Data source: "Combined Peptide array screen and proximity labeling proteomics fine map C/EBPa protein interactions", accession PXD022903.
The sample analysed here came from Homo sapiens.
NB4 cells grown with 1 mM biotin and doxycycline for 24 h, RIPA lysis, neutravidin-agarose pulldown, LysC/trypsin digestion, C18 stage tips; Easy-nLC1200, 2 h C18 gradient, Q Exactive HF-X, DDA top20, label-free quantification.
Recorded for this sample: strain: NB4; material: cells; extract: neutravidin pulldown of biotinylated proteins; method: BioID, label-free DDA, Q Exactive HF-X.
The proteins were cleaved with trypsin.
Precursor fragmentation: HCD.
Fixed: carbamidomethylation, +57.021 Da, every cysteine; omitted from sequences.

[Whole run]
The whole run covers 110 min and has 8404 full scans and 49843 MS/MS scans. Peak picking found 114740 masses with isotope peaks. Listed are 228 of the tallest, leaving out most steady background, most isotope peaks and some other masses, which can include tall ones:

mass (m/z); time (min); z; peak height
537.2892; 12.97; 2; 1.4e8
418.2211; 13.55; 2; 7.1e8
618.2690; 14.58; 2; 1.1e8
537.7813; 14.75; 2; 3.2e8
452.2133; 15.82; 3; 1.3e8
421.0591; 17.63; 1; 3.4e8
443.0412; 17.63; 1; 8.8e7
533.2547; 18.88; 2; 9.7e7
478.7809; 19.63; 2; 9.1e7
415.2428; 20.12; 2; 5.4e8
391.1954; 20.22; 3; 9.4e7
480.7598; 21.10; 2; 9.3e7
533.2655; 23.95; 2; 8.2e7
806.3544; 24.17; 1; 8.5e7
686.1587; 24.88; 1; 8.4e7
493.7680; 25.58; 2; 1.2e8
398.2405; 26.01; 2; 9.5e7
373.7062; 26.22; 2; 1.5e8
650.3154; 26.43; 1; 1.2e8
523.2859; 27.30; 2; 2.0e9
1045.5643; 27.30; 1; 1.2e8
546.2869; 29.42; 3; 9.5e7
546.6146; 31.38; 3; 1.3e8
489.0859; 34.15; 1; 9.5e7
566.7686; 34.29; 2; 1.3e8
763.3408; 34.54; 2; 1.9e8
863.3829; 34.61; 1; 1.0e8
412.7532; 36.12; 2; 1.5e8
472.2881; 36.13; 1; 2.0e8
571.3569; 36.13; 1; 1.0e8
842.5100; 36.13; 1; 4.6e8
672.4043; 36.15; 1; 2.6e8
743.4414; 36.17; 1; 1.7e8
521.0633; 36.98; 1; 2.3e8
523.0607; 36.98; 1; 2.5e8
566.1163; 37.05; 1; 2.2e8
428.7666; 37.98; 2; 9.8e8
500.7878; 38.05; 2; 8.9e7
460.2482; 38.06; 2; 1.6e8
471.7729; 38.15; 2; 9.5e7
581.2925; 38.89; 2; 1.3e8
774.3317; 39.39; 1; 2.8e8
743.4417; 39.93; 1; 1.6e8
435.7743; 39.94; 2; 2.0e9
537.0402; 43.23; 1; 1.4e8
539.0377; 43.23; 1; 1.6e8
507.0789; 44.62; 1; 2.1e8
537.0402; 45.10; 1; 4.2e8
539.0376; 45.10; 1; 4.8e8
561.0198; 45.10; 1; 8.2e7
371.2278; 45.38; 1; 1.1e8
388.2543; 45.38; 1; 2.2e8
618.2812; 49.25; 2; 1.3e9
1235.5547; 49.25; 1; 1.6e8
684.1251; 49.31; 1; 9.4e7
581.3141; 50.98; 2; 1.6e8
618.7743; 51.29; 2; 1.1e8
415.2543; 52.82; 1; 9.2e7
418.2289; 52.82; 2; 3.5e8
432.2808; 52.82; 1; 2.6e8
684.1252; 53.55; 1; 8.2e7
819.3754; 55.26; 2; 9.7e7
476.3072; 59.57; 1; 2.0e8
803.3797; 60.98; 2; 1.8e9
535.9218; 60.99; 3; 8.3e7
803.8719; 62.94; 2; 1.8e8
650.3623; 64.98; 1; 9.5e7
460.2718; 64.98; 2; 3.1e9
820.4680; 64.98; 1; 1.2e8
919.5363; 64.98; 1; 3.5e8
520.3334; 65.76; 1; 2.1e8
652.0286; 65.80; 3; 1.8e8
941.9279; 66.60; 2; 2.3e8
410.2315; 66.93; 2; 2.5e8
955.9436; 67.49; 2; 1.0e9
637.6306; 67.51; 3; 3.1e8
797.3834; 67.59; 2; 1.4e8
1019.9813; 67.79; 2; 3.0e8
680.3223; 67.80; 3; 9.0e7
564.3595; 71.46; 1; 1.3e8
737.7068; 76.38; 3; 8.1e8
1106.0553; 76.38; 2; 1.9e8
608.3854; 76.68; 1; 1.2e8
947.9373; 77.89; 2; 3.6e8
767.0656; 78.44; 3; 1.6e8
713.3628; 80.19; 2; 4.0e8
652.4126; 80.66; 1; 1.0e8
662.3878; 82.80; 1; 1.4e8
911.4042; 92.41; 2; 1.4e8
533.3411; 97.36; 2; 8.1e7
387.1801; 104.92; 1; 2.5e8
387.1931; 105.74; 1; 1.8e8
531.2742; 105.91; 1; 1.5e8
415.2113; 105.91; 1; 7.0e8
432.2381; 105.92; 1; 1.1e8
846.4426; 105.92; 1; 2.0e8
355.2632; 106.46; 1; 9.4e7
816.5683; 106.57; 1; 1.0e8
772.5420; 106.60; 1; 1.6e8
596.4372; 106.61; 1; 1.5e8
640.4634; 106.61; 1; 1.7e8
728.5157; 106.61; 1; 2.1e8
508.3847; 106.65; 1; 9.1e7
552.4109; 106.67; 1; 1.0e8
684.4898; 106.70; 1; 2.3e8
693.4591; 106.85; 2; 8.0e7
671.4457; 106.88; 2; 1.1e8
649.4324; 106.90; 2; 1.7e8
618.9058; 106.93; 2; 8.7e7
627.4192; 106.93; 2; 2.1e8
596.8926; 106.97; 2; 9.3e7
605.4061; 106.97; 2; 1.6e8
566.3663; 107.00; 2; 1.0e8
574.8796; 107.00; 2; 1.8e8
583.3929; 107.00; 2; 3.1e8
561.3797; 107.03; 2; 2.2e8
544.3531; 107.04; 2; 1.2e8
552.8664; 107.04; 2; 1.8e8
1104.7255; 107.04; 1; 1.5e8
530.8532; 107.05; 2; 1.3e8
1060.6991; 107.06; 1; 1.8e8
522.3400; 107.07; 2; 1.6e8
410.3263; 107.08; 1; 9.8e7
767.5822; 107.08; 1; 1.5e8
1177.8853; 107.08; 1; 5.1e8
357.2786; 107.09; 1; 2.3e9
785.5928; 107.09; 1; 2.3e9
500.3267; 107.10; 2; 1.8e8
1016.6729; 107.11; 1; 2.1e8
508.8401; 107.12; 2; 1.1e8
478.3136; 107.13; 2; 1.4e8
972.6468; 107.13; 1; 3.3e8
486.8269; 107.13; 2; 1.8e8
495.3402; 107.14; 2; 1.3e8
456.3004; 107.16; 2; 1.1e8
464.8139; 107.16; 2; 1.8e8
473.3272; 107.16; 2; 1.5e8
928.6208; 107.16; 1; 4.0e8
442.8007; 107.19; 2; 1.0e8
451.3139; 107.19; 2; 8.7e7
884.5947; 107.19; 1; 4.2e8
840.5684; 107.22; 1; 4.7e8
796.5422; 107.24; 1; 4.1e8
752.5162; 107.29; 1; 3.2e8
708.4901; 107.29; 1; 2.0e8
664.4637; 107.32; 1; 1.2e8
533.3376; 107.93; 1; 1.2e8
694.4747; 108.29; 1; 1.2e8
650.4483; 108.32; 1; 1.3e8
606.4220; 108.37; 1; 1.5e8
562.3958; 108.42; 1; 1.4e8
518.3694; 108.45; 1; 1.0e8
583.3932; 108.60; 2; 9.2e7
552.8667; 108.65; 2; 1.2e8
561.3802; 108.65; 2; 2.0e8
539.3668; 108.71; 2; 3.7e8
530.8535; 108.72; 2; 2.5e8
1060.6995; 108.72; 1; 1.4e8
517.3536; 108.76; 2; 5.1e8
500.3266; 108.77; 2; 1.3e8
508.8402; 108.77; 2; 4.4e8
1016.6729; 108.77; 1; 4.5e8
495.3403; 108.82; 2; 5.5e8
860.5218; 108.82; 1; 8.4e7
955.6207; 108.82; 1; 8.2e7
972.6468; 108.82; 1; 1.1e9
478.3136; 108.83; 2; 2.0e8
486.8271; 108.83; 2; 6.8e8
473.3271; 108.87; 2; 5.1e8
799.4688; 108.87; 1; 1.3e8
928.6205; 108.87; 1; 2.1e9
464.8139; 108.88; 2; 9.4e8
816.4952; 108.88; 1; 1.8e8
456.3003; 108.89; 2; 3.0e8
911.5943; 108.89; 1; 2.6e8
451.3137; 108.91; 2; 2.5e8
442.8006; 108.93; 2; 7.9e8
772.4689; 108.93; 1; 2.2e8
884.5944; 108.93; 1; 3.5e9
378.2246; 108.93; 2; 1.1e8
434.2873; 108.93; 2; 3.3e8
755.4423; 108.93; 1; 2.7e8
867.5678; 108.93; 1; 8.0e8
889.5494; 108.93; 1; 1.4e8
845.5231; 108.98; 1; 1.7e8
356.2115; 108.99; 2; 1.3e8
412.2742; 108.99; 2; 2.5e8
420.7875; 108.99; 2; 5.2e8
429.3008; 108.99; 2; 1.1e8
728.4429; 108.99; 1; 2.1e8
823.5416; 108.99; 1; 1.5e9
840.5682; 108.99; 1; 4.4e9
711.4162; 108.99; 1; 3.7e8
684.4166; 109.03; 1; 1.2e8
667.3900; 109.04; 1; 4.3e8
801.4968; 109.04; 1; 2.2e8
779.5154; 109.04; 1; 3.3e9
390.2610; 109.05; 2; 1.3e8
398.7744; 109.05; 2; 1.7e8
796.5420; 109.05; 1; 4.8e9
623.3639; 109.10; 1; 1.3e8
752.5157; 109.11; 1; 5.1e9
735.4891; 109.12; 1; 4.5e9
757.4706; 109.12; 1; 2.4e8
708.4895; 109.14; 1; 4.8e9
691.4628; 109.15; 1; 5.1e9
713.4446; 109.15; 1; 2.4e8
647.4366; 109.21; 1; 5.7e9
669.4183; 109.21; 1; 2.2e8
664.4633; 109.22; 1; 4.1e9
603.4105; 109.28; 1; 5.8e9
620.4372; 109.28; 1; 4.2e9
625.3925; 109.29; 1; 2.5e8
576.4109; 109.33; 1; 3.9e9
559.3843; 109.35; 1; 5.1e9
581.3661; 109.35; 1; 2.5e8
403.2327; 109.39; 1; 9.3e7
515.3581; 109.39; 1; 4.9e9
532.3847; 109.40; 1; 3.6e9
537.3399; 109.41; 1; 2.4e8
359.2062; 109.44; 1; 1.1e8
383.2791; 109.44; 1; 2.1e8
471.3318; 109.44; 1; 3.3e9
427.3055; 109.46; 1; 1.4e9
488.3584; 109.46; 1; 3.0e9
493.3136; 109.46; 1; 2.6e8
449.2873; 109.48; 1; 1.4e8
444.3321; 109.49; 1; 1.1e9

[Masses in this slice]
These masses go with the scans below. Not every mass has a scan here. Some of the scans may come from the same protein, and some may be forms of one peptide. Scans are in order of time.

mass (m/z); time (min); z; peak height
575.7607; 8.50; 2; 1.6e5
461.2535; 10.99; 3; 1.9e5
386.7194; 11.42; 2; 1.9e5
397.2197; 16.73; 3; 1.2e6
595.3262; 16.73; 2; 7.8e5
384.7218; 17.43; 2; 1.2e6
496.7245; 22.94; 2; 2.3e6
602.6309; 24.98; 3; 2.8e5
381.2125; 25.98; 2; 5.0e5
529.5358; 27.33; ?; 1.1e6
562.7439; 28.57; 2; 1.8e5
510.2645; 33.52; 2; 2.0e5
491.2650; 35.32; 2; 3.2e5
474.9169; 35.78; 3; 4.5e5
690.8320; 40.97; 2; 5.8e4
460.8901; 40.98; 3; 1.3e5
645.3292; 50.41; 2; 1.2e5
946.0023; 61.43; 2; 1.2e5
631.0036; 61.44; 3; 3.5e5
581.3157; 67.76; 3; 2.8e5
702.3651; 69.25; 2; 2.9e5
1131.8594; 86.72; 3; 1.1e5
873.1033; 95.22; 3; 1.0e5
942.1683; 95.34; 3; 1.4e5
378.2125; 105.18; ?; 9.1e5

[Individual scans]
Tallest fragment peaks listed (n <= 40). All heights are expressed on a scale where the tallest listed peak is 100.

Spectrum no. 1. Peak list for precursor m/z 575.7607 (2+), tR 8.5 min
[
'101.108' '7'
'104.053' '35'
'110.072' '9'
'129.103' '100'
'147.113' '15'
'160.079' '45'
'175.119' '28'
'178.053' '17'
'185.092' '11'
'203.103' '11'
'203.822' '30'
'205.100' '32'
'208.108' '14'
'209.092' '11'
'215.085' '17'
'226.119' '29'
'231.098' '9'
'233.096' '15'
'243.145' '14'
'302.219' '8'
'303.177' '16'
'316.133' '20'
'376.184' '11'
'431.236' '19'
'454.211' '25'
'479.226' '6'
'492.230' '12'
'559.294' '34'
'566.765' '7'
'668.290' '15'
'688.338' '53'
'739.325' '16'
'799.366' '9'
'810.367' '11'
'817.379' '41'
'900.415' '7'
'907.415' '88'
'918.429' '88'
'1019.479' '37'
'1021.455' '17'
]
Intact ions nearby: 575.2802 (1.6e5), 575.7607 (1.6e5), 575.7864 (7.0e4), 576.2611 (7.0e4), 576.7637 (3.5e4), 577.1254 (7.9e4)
Peptide matches:
- MTTEEQQQR 0.99
What each peak is: 104.053 [imm M], 175.119 [y1], 185.092 [TT-H2O internal], 203.103 [TT internal], 205.100 [a2], 215.085 [b2-H2O], 231.098 [TE internal], 233.096 [b2], 303.177 [y2], 316.133 [b3-H2O], 431.236 [y3], 559.294 [y4], 688.338 [y5], 799.366 [y6-H2O], 817.379 [y6], 900.415 [y7-H2O], 918.429 [y7], 1019.479 [y8]
Looks chimeric with: KNPAAYENDK, 2+, precursor 575.28. Ions: 147.113 [y1], 243.145 [b2], 376.184 [y3], 668.290 [y5], 739.325 [y6], 810.367 [y7], 907.415 [y8], 1021.455 [y9]

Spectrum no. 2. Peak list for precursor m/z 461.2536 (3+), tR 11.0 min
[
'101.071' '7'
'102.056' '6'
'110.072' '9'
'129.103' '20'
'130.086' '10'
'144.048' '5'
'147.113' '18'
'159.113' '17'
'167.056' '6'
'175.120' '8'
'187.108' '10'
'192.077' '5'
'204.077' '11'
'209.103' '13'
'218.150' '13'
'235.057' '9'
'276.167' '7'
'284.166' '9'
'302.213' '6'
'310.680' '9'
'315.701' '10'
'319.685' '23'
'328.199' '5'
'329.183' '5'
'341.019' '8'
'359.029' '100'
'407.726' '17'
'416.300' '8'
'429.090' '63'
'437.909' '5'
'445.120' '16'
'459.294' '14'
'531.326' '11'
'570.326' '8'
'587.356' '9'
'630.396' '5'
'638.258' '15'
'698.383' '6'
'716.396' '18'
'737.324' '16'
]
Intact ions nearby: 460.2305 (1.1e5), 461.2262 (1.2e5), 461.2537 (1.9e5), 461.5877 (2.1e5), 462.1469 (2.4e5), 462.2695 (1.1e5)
Peptide matches:
- AHKETVEQLQAK 0.99
What each peak is: 101.071 [imm Q], 102.056 [imm E], 110.072 [imm H], 129.103 [y1-H2O], 130.086 [y1-NH3], 147.113 [y1], 209.103 [b2], 218.150 [y2], 328.199 [y3-H2O], 329.183 [y3-NH3], 459.294 [y4], 570.326 [y5-NH3], 587.356 [y5], 698.383 [y6-H2O], 716.396 [y6]

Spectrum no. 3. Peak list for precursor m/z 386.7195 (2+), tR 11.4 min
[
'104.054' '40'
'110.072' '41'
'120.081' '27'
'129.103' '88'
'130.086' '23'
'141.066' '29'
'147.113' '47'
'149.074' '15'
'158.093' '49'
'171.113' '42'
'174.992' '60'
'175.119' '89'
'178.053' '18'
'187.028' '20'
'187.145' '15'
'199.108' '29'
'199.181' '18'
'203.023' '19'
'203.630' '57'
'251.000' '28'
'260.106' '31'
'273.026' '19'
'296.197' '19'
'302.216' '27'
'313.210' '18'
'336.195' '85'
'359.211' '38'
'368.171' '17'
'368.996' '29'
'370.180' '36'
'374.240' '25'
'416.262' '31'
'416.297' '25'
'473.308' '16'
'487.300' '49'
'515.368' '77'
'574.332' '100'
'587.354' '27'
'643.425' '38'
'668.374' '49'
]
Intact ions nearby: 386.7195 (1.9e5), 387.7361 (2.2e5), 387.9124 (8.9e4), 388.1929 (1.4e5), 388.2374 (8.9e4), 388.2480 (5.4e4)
Peptide matches:
- TPSAAAVR 0.99
What each peak is: 158.093 [y1-NH3], 171.113 [a2], 175.119 [y1], 199.108 [b2], 336.195 [y7++], 416.262 [y4], 487.300 [y5], 574.332 [y6]

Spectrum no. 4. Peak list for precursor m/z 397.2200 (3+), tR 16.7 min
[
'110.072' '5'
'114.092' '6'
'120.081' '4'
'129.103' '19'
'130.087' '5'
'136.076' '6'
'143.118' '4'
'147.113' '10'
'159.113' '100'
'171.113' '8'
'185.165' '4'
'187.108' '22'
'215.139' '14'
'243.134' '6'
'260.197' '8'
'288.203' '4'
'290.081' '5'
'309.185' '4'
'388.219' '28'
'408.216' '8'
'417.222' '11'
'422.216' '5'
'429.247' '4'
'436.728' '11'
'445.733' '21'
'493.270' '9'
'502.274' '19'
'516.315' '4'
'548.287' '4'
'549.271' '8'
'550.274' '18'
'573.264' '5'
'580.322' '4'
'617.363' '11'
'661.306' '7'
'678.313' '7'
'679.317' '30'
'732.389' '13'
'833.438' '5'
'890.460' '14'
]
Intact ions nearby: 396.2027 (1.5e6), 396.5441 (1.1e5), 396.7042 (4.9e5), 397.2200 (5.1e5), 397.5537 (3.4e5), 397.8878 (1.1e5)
Peptide matches:
- SVLGTDTKPGSK 0.99
What each peak is: 129.103 [y1-H2O], 130.087 [y1-NH3], 143.118 [LG-CO internal], 147.113 [y1], 159.113 [a2], 171.113 [LG internal], 187.108 [b2], 309.185 [y6++], 388.219 [y4], 408.216 [y8-H2O++], 417.222 [y8++], 436.728 [y9-H2O++], 445.733 [y9++], 493.270 [y10-H2O++], 502.274 [y10++], 516.315 [y5], 617.363 [y6], 732.389 [y7], 833.438 [y8], 890.460 [y9]

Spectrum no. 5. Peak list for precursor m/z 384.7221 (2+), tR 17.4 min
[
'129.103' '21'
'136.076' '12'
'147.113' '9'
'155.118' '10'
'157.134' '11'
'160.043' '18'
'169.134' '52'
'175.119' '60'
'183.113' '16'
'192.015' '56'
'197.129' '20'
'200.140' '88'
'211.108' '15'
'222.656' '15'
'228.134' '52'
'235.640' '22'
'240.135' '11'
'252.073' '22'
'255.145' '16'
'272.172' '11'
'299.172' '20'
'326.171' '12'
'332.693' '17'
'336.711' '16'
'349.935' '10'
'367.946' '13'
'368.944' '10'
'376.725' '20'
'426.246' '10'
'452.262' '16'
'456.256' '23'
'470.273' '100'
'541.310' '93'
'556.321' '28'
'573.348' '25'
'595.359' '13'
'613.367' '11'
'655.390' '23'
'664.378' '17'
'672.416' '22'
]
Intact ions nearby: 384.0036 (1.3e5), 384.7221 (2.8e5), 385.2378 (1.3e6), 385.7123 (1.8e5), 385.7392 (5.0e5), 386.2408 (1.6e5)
Peptide matches:
- NLAPTPR 0.95
What each peak is: 175.119 [y1], 200.140 [a2], 211.108 [b2-NH3], 228.134 [b2], 235.640 [y4++], 255.145 [y2-NH3], 272.172 [y2], 299.172 [b3], 452.262 [y4-H2O], 470.273 [y4], 541.310 [y5]

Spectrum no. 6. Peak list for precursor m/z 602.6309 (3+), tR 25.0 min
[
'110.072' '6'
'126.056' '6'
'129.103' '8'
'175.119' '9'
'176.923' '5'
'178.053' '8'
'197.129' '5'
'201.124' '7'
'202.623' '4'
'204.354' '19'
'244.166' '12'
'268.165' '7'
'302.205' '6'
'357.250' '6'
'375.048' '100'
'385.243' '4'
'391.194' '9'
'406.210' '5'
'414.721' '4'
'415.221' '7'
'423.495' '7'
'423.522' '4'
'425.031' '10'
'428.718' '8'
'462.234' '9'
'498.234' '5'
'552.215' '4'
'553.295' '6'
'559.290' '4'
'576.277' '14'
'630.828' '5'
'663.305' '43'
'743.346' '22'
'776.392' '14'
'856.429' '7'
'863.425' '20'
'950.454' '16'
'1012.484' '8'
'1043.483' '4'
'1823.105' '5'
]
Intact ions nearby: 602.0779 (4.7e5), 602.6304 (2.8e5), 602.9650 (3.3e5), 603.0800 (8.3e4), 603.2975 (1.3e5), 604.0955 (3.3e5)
Peptide matches:
- GGSRPSSNLSSLSNASER 0.99
What each peak is: 175.119 [y1], 391.194 [y3], 428.718 [b9++], 462.234 [y4], 576.277 [y5], 663.305 [y6], 743.346 [b8], 776.392 [y7], 856.429 [b9], 863.425 [y8], 950.454 [y9], 1012.484 [b11-H2O]

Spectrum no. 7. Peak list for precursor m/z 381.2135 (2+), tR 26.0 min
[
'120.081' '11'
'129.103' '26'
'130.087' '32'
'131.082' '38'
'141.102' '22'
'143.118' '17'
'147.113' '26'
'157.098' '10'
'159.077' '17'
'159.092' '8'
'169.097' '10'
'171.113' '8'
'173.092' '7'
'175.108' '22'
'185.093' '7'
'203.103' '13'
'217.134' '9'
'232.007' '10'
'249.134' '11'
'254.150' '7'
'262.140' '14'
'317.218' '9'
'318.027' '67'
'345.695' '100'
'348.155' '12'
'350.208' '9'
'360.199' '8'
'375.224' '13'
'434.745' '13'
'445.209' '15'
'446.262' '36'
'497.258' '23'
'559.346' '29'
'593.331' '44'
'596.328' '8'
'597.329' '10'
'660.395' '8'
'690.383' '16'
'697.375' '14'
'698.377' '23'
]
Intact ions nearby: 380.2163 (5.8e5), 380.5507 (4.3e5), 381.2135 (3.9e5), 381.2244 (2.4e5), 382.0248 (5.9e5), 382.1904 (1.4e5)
Peptide matches:
- APFEAVK 0.99
What each peak is: 120.081 [imm F], 129.103 [y1-H2O], 130.087 [y1-NH3], 141.102 [a2], 143.118 [AV-CO internal], 147.113 [y1], 169.097 [b2], 171.113 [AV internal], 317.218 [y3], 345.695 [y6++], 348.155 [FEA internal], 445.209 [b4], 446.262 [y4], 593.331 [y5], 690.383 [y6]
Looks chimeric with: SALGITVHQGR, 3+, precursor 380.22. Ions: 159.077 [b2], 360.199 [y3], 497.258 [y4], 596.328 [y5], 697.375 [y6]

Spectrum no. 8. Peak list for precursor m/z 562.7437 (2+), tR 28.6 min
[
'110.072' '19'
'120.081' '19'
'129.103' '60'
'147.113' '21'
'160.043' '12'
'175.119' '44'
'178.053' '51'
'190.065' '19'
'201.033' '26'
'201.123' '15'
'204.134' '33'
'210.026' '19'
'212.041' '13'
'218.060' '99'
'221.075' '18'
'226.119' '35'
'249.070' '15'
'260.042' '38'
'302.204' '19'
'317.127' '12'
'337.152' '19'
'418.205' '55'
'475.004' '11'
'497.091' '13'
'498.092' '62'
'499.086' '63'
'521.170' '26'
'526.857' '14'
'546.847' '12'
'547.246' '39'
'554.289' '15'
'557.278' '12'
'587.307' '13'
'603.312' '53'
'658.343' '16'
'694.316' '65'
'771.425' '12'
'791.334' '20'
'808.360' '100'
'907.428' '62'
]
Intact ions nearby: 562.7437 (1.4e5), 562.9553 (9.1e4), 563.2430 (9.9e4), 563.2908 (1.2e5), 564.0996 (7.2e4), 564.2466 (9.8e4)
Peptide matches:
- GCVNFEGADR 0.99
What each peak is: 120.081 [imm F], 175.119 [y1], 190.065 [a2], 218.060 [b2], 317.127 [b3], 418.205 [y4], 547.246 [y5], 694.316 [y6], 791.334 [y7-NH3], 808.360 [y7], 907.428 [y8]

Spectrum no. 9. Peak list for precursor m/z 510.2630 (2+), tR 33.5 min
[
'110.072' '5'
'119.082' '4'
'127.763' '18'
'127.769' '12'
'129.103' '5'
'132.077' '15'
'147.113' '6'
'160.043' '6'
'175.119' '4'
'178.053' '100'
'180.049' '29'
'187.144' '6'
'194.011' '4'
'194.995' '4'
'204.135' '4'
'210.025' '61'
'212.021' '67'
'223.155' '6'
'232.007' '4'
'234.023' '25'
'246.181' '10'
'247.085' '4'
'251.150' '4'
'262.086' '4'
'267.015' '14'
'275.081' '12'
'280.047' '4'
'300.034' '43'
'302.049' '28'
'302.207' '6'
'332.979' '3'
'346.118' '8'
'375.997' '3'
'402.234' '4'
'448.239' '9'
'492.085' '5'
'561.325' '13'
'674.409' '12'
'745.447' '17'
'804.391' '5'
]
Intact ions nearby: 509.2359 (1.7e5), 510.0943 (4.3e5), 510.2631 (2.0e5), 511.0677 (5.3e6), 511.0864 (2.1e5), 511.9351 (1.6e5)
Peptide matches:
- NCAIISDVK 0.99
What each peak is: 129.103 [y1-H2O], 147.113 [y1], 246.181 [y2], 247.085 [a2], 275.081 [b2], 346.118 [b3], 448.239 [y4], 561.325 [y5], 674.409 [y6], 745.447 [y7]

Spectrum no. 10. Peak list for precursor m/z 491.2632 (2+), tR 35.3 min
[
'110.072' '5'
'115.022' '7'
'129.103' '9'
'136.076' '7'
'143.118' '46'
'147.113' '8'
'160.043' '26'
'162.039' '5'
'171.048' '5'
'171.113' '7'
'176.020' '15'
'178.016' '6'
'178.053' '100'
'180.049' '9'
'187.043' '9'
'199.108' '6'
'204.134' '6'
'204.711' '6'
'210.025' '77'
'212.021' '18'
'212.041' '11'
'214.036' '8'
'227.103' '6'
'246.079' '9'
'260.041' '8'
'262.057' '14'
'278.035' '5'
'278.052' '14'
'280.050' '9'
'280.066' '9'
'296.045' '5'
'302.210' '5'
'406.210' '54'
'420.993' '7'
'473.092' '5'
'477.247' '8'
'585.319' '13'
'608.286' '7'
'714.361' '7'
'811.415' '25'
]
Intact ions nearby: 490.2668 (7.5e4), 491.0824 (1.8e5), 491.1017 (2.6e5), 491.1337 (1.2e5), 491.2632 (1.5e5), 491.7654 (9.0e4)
Peptide matches:
- GIPEHLMGK 0.99
What each peak is: 110.072 [imm H], 129.103 [y1-H2O], 143.118 [a2], 147.113 [y1], 171.113 [b2], 204.134 [y2], 406.210 [y7++], 477.247 [IPEH internal], 585.319 [y5], 608.286 [PEHLM internal], 714.361 [y6], 811.415 [y7]

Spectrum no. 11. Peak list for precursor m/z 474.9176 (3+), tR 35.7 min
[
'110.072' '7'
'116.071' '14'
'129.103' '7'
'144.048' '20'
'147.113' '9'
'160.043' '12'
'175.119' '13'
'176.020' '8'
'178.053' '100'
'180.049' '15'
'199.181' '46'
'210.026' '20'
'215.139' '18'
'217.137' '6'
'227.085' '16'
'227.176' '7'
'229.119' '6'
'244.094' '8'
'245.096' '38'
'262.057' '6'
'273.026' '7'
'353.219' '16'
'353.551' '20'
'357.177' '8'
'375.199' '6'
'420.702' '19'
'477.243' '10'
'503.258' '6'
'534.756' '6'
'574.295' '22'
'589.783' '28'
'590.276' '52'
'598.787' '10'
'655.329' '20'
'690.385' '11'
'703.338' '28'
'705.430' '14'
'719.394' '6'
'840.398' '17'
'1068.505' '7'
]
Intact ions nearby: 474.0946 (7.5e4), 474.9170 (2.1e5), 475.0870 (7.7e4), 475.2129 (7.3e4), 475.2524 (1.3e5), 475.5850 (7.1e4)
Peptide matches:
- LLQDLHEAQAER 0.99
What each peak is: 110.072 [imm H], 175.119 [y1], 199.181 [a2], 227.176 [b2], 229.119 [DL internal], 244.094 [QD internal], 357.177 [LQD internal], 375.199 [y3], 420.702 [y7++], 477.243 [y8++], 503.258 [y4], 534.756 [y9++], 574.295 [y5], 589.783 [y10-H2O++], 590.276 [y10-NH3++], 598.787 [y10++], 655.329 [y11++], 703.338 [y6], 840.398 [y7], 1068.505 [y9]

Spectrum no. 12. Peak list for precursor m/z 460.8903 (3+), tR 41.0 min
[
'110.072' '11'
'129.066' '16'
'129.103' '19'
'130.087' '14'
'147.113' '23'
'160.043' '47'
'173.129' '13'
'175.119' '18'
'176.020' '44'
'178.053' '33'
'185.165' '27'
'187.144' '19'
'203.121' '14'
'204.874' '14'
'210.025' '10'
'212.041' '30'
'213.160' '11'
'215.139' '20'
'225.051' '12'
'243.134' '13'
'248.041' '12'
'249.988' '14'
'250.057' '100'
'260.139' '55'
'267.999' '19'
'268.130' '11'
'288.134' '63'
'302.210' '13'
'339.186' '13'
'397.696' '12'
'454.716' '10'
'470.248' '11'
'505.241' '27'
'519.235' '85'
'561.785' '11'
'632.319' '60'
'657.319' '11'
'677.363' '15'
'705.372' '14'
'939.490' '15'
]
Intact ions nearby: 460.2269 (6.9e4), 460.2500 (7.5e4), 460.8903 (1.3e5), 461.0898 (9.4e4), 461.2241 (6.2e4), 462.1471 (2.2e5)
Peptide matches:
- NGSLTNHFSFEK 0.90
What each peak is: 110.072 [imm H], 129.103 [y1-H2O], 130.087 [y1-NH3], 147.113 [y1], 397.696 [y6++], 454.716 [y7++], 505.241 [y8++], 561.785 [y9++], 657.319 [y5]

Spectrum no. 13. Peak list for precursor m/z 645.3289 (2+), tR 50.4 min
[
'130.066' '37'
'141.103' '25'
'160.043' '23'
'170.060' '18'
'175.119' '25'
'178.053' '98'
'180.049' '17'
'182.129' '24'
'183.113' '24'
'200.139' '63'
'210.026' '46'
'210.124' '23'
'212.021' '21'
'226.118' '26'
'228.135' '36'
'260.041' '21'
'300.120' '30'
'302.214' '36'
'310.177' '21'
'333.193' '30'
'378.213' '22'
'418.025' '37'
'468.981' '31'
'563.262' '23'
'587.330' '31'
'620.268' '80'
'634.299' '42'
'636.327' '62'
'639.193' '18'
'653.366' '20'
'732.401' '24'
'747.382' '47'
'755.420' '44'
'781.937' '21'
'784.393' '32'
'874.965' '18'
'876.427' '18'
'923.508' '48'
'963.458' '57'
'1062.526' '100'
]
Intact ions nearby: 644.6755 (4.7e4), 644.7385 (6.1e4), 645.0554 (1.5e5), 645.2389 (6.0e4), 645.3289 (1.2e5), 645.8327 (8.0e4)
Peptide matches:
- QVVSELAECVR 0.99
What each peak is: 175.119 [y1], 200.139 [a2], 210.124 [b2-H2O], 228.135 [b2], 310.177 [b3-NH3], 563.262 [y4], 634.299 [y5], 636.327 [p-H2O++], 747.382 [y6], 876.427 [y7], 963.458 [y8], 1062.526 [y9]
Looks chimeric with: RSPDAVASPGAPAPAPAPFR, 3+, precursor 644.67. Ions: 587.330 [y5], 755.420 [y7], 784.393 [b8], 923.508 [y9]

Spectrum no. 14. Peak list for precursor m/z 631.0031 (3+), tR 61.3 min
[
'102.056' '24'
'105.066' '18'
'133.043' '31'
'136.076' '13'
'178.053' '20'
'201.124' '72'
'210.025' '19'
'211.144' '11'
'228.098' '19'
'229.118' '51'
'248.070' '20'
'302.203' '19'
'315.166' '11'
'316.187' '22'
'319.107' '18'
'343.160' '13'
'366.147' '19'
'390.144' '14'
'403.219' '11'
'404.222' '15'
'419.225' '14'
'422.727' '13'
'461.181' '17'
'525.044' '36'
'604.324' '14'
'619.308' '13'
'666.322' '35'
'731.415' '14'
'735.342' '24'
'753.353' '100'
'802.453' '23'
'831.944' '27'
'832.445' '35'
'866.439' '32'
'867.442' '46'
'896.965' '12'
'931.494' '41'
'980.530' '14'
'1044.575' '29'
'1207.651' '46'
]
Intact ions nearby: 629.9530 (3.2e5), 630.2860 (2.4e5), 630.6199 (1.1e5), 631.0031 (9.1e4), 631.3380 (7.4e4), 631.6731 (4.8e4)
Peptide matches:
- VEAGDVIYIEANSGAVKR 0.90
What each peak is: 102.056 [imm E], 136.076 [imm Y], 201.124 [a2], 229.118 [b2], 315.166 [SGAV internal], 343.160 [AGDV internal], 604.324 [y11++], 731.415 [y7], 802.453 [y8], 831.944 [y16++], 832.445 [y16++ isotope], 931.494 [y9], 1044.575 [y10], 1207.651 [y11]

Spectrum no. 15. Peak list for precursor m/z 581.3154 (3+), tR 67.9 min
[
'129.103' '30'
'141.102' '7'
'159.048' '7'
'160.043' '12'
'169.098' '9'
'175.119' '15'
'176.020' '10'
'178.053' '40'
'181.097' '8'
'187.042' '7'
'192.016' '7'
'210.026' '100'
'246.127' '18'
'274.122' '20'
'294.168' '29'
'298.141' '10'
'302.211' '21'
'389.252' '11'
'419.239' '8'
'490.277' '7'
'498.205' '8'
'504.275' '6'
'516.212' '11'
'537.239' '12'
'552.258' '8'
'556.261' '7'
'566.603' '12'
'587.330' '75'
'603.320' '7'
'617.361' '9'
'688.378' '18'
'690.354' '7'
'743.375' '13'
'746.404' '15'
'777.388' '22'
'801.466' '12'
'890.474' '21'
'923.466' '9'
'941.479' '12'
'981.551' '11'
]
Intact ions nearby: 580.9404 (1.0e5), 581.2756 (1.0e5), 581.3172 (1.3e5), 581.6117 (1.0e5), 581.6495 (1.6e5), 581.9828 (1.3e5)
Peptide matches:
- KVPAESMPTLTPAFPR 0.90
What each peak is: 175.119 [y1], 294.168 [y5++], 298.141 [PAE internal], 419.239 [y3], 490.277 [y4], 516.212 [PAESM internal], 587.330 [y5], 688.378 [y6], 743.375 [b7], 801.466 [y7], 923.466 [b9-H2O], 941.479 [b9], 981.551 [y9-H2O]

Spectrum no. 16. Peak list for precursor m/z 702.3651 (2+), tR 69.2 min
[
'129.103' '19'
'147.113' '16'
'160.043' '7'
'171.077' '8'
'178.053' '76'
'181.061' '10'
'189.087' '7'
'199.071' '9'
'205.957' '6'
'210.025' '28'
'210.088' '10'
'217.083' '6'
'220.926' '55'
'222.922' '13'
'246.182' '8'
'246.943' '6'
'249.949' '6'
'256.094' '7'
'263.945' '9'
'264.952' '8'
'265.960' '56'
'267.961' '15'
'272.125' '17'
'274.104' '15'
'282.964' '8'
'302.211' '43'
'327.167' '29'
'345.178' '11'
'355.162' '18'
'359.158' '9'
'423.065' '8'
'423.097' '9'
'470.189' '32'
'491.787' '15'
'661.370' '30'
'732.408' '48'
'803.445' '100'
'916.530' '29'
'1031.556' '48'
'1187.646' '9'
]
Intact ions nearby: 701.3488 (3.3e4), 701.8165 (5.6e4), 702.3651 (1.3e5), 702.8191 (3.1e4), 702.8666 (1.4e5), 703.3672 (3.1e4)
Peptide matches:
- ESGVDIAAGNMLVK 0.99
What each peak is: 129.103 [y1-H2O], 147.113 [y1], 189.087 [a2], 199.071 [b2-H2O], 217.083 [b2], 246.182 [y2], 256.094 [b3-H2O], 272.125 [GVD internal], 274.104 [b3], 355.162 [b4-H2O], 359.158 [SGVD internal], 470.189 [b5-H2O], 661.370 [y6], 732.408 [y7], 803.445 [y8], 916.530 [y9], 1031.556 [y10], 1187.646 [y12]

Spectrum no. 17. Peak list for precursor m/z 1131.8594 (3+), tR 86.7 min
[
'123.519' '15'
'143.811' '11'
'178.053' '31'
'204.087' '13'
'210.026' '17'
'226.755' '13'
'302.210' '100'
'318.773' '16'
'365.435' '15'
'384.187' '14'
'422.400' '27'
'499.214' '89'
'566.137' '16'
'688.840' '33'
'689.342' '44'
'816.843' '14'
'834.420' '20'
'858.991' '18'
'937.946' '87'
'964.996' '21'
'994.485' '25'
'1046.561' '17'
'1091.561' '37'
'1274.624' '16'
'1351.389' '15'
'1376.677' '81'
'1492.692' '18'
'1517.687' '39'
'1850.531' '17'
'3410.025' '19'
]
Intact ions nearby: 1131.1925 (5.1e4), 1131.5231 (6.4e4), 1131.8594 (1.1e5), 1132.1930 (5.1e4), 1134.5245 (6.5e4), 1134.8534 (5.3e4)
Peptide matches: no reliable match

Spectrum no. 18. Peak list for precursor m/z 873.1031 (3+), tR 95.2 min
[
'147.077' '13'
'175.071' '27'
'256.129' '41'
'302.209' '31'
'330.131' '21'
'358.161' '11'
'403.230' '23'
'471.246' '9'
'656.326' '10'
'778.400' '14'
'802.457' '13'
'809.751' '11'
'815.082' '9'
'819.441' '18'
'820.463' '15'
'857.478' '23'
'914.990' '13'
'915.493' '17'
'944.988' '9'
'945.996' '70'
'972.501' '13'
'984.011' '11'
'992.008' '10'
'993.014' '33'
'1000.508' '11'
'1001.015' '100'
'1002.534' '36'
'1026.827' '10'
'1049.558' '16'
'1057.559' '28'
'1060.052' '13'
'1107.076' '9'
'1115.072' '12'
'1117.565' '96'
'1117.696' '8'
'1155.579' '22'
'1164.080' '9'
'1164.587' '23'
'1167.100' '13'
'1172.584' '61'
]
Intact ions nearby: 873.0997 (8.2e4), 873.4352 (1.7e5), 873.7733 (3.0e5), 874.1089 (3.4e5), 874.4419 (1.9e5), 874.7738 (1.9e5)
Peptide matches:
- IDEIN(+0.98)KELNQVM(+15.99)EQLGDARIDR selected as M+1 0.15
- IDEINKELN(+0.98)QVM(+15.99)EQLGDARIDR selected as M+1 0.10
What each peak is, assuming the first: 358.161 [b3], 403.230 [y3], 471.246 [b4], 915.493 [y8], 1155.579 [y10-NH3], 1164.080 [b20++], 1164.587 [b20++ isotope], 1172.584 [y10]

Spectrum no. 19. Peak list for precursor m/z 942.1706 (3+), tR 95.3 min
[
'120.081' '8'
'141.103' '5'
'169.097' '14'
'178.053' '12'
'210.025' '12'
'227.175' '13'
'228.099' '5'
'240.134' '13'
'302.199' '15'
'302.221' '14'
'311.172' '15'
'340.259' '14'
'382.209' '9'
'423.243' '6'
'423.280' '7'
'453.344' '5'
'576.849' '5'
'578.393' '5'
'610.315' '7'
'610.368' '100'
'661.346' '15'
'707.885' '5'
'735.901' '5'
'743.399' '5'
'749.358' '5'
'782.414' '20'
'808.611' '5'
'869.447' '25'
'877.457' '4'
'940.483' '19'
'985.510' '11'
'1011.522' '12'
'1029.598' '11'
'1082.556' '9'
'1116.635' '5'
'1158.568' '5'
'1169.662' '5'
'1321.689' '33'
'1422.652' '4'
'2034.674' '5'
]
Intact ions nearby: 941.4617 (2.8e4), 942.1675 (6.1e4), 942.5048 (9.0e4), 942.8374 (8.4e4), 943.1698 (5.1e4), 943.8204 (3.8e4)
Peptide matches:
- LLLLFADTAASASASAPAAAAASGDPGPALR 0.90
What each peak is: 120.081 [imm F], 141.103 [AP-CO internal], 169.097 [AP internal], 227.175 [b2], 240.134 [APA internal], 311.172 [APAA internal], 340.259 [b3], 382.209 [PAAAA internal], 453.344 [b4], 610.368 [y6], 661.346 [y15++], 782.414 [y8], 869.447 [y9], 940.483 [y10], 1011.522 [y11], 1029.598 [b10], 1082.556 [y12], 1116.635 [b11], 1169.662 [b12-H2O], 1321.689 [y15]

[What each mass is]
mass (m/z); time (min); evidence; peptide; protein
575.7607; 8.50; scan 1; MTTEEQQQR; IRF2BP1
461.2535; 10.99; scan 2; AHKETVEQLQAK; FAM76B
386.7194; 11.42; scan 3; TPSAAAVR; CDCA5
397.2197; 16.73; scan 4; SVLGTDTKPGSK; KDM3B
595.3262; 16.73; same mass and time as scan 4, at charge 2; SVLGTDTKPGSK; KDM3B
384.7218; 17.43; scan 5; NLAPTPR; IRF2BP1
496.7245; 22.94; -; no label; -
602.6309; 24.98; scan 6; GGSRPSSNLSSLSNASER; BRD9
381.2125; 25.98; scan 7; APFEAVK; KDM3B
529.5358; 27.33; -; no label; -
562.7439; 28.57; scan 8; GCVNFEGADR; IRF2BP1
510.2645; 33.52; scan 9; NCAIISDVK; KDM3B
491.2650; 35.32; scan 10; GIPEHLMGK; KDM3B
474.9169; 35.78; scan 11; LLQDLHEAQAER; BRD9
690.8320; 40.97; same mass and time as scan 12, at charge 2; NGSLTNHFSFEK; GART
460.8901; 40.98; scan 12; NGSLTNHFSFEK; GART
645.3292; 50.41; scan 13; QVVSELAECVR; GEMIN4
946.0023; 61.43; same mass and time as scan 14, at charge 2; VEAGDVIYIEANSGAVKR; RUVBL1
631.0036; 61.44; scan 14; VEAGDVIYIEANSGAVKR; RUVBL1
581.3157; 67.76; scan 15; KVPAESMPTLTPAFPR; KDM3B
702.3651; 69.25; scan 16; ESGVDIAAGNMLVK; GART
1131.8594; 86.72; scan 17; no label; -
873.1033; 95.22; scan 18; IDEIN(+0.98)KELNQVM(+15.99)EQLGDARIDR selected as M+1 (only a guess); SMC1A, if the peptide is right
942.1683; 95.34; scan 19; LLLLFADTAASASASAPAAAAASGDPGPALR; KDM3B
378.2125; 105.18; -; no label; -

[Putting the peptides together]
- Scans 1, 5 and 8: 3 peptides of Interferon regulatory factor 2-binding protein 1 (IRF2BP1, Q8IU81). These scans cover residues 35-44, 373-379 and 395-403 of its 584 residues.
- Scans 4, 7, 9, 10, 15 and 19: 6 peptides of Lysine-specific demethylase 3B (KDM3B, Q7LBC6). These scans cover residues 13-43, 573-584, 592-607, 789-795, 836-844 and 1450-1458 of its 1761 residues.
- Scans 6 and 11: 2 peptides of Bromodomain-containing protein 9 (BRD9, Q9H8M2). These scans cover residues 530-559 of its 597 residues.
- Scans 12 and 16: 2 peptides of Trifunctional purine biosynthetic protein adenosine-3 (GART, P22102). These scans cover residues 439-452 and 794-805 of its 1010 residues.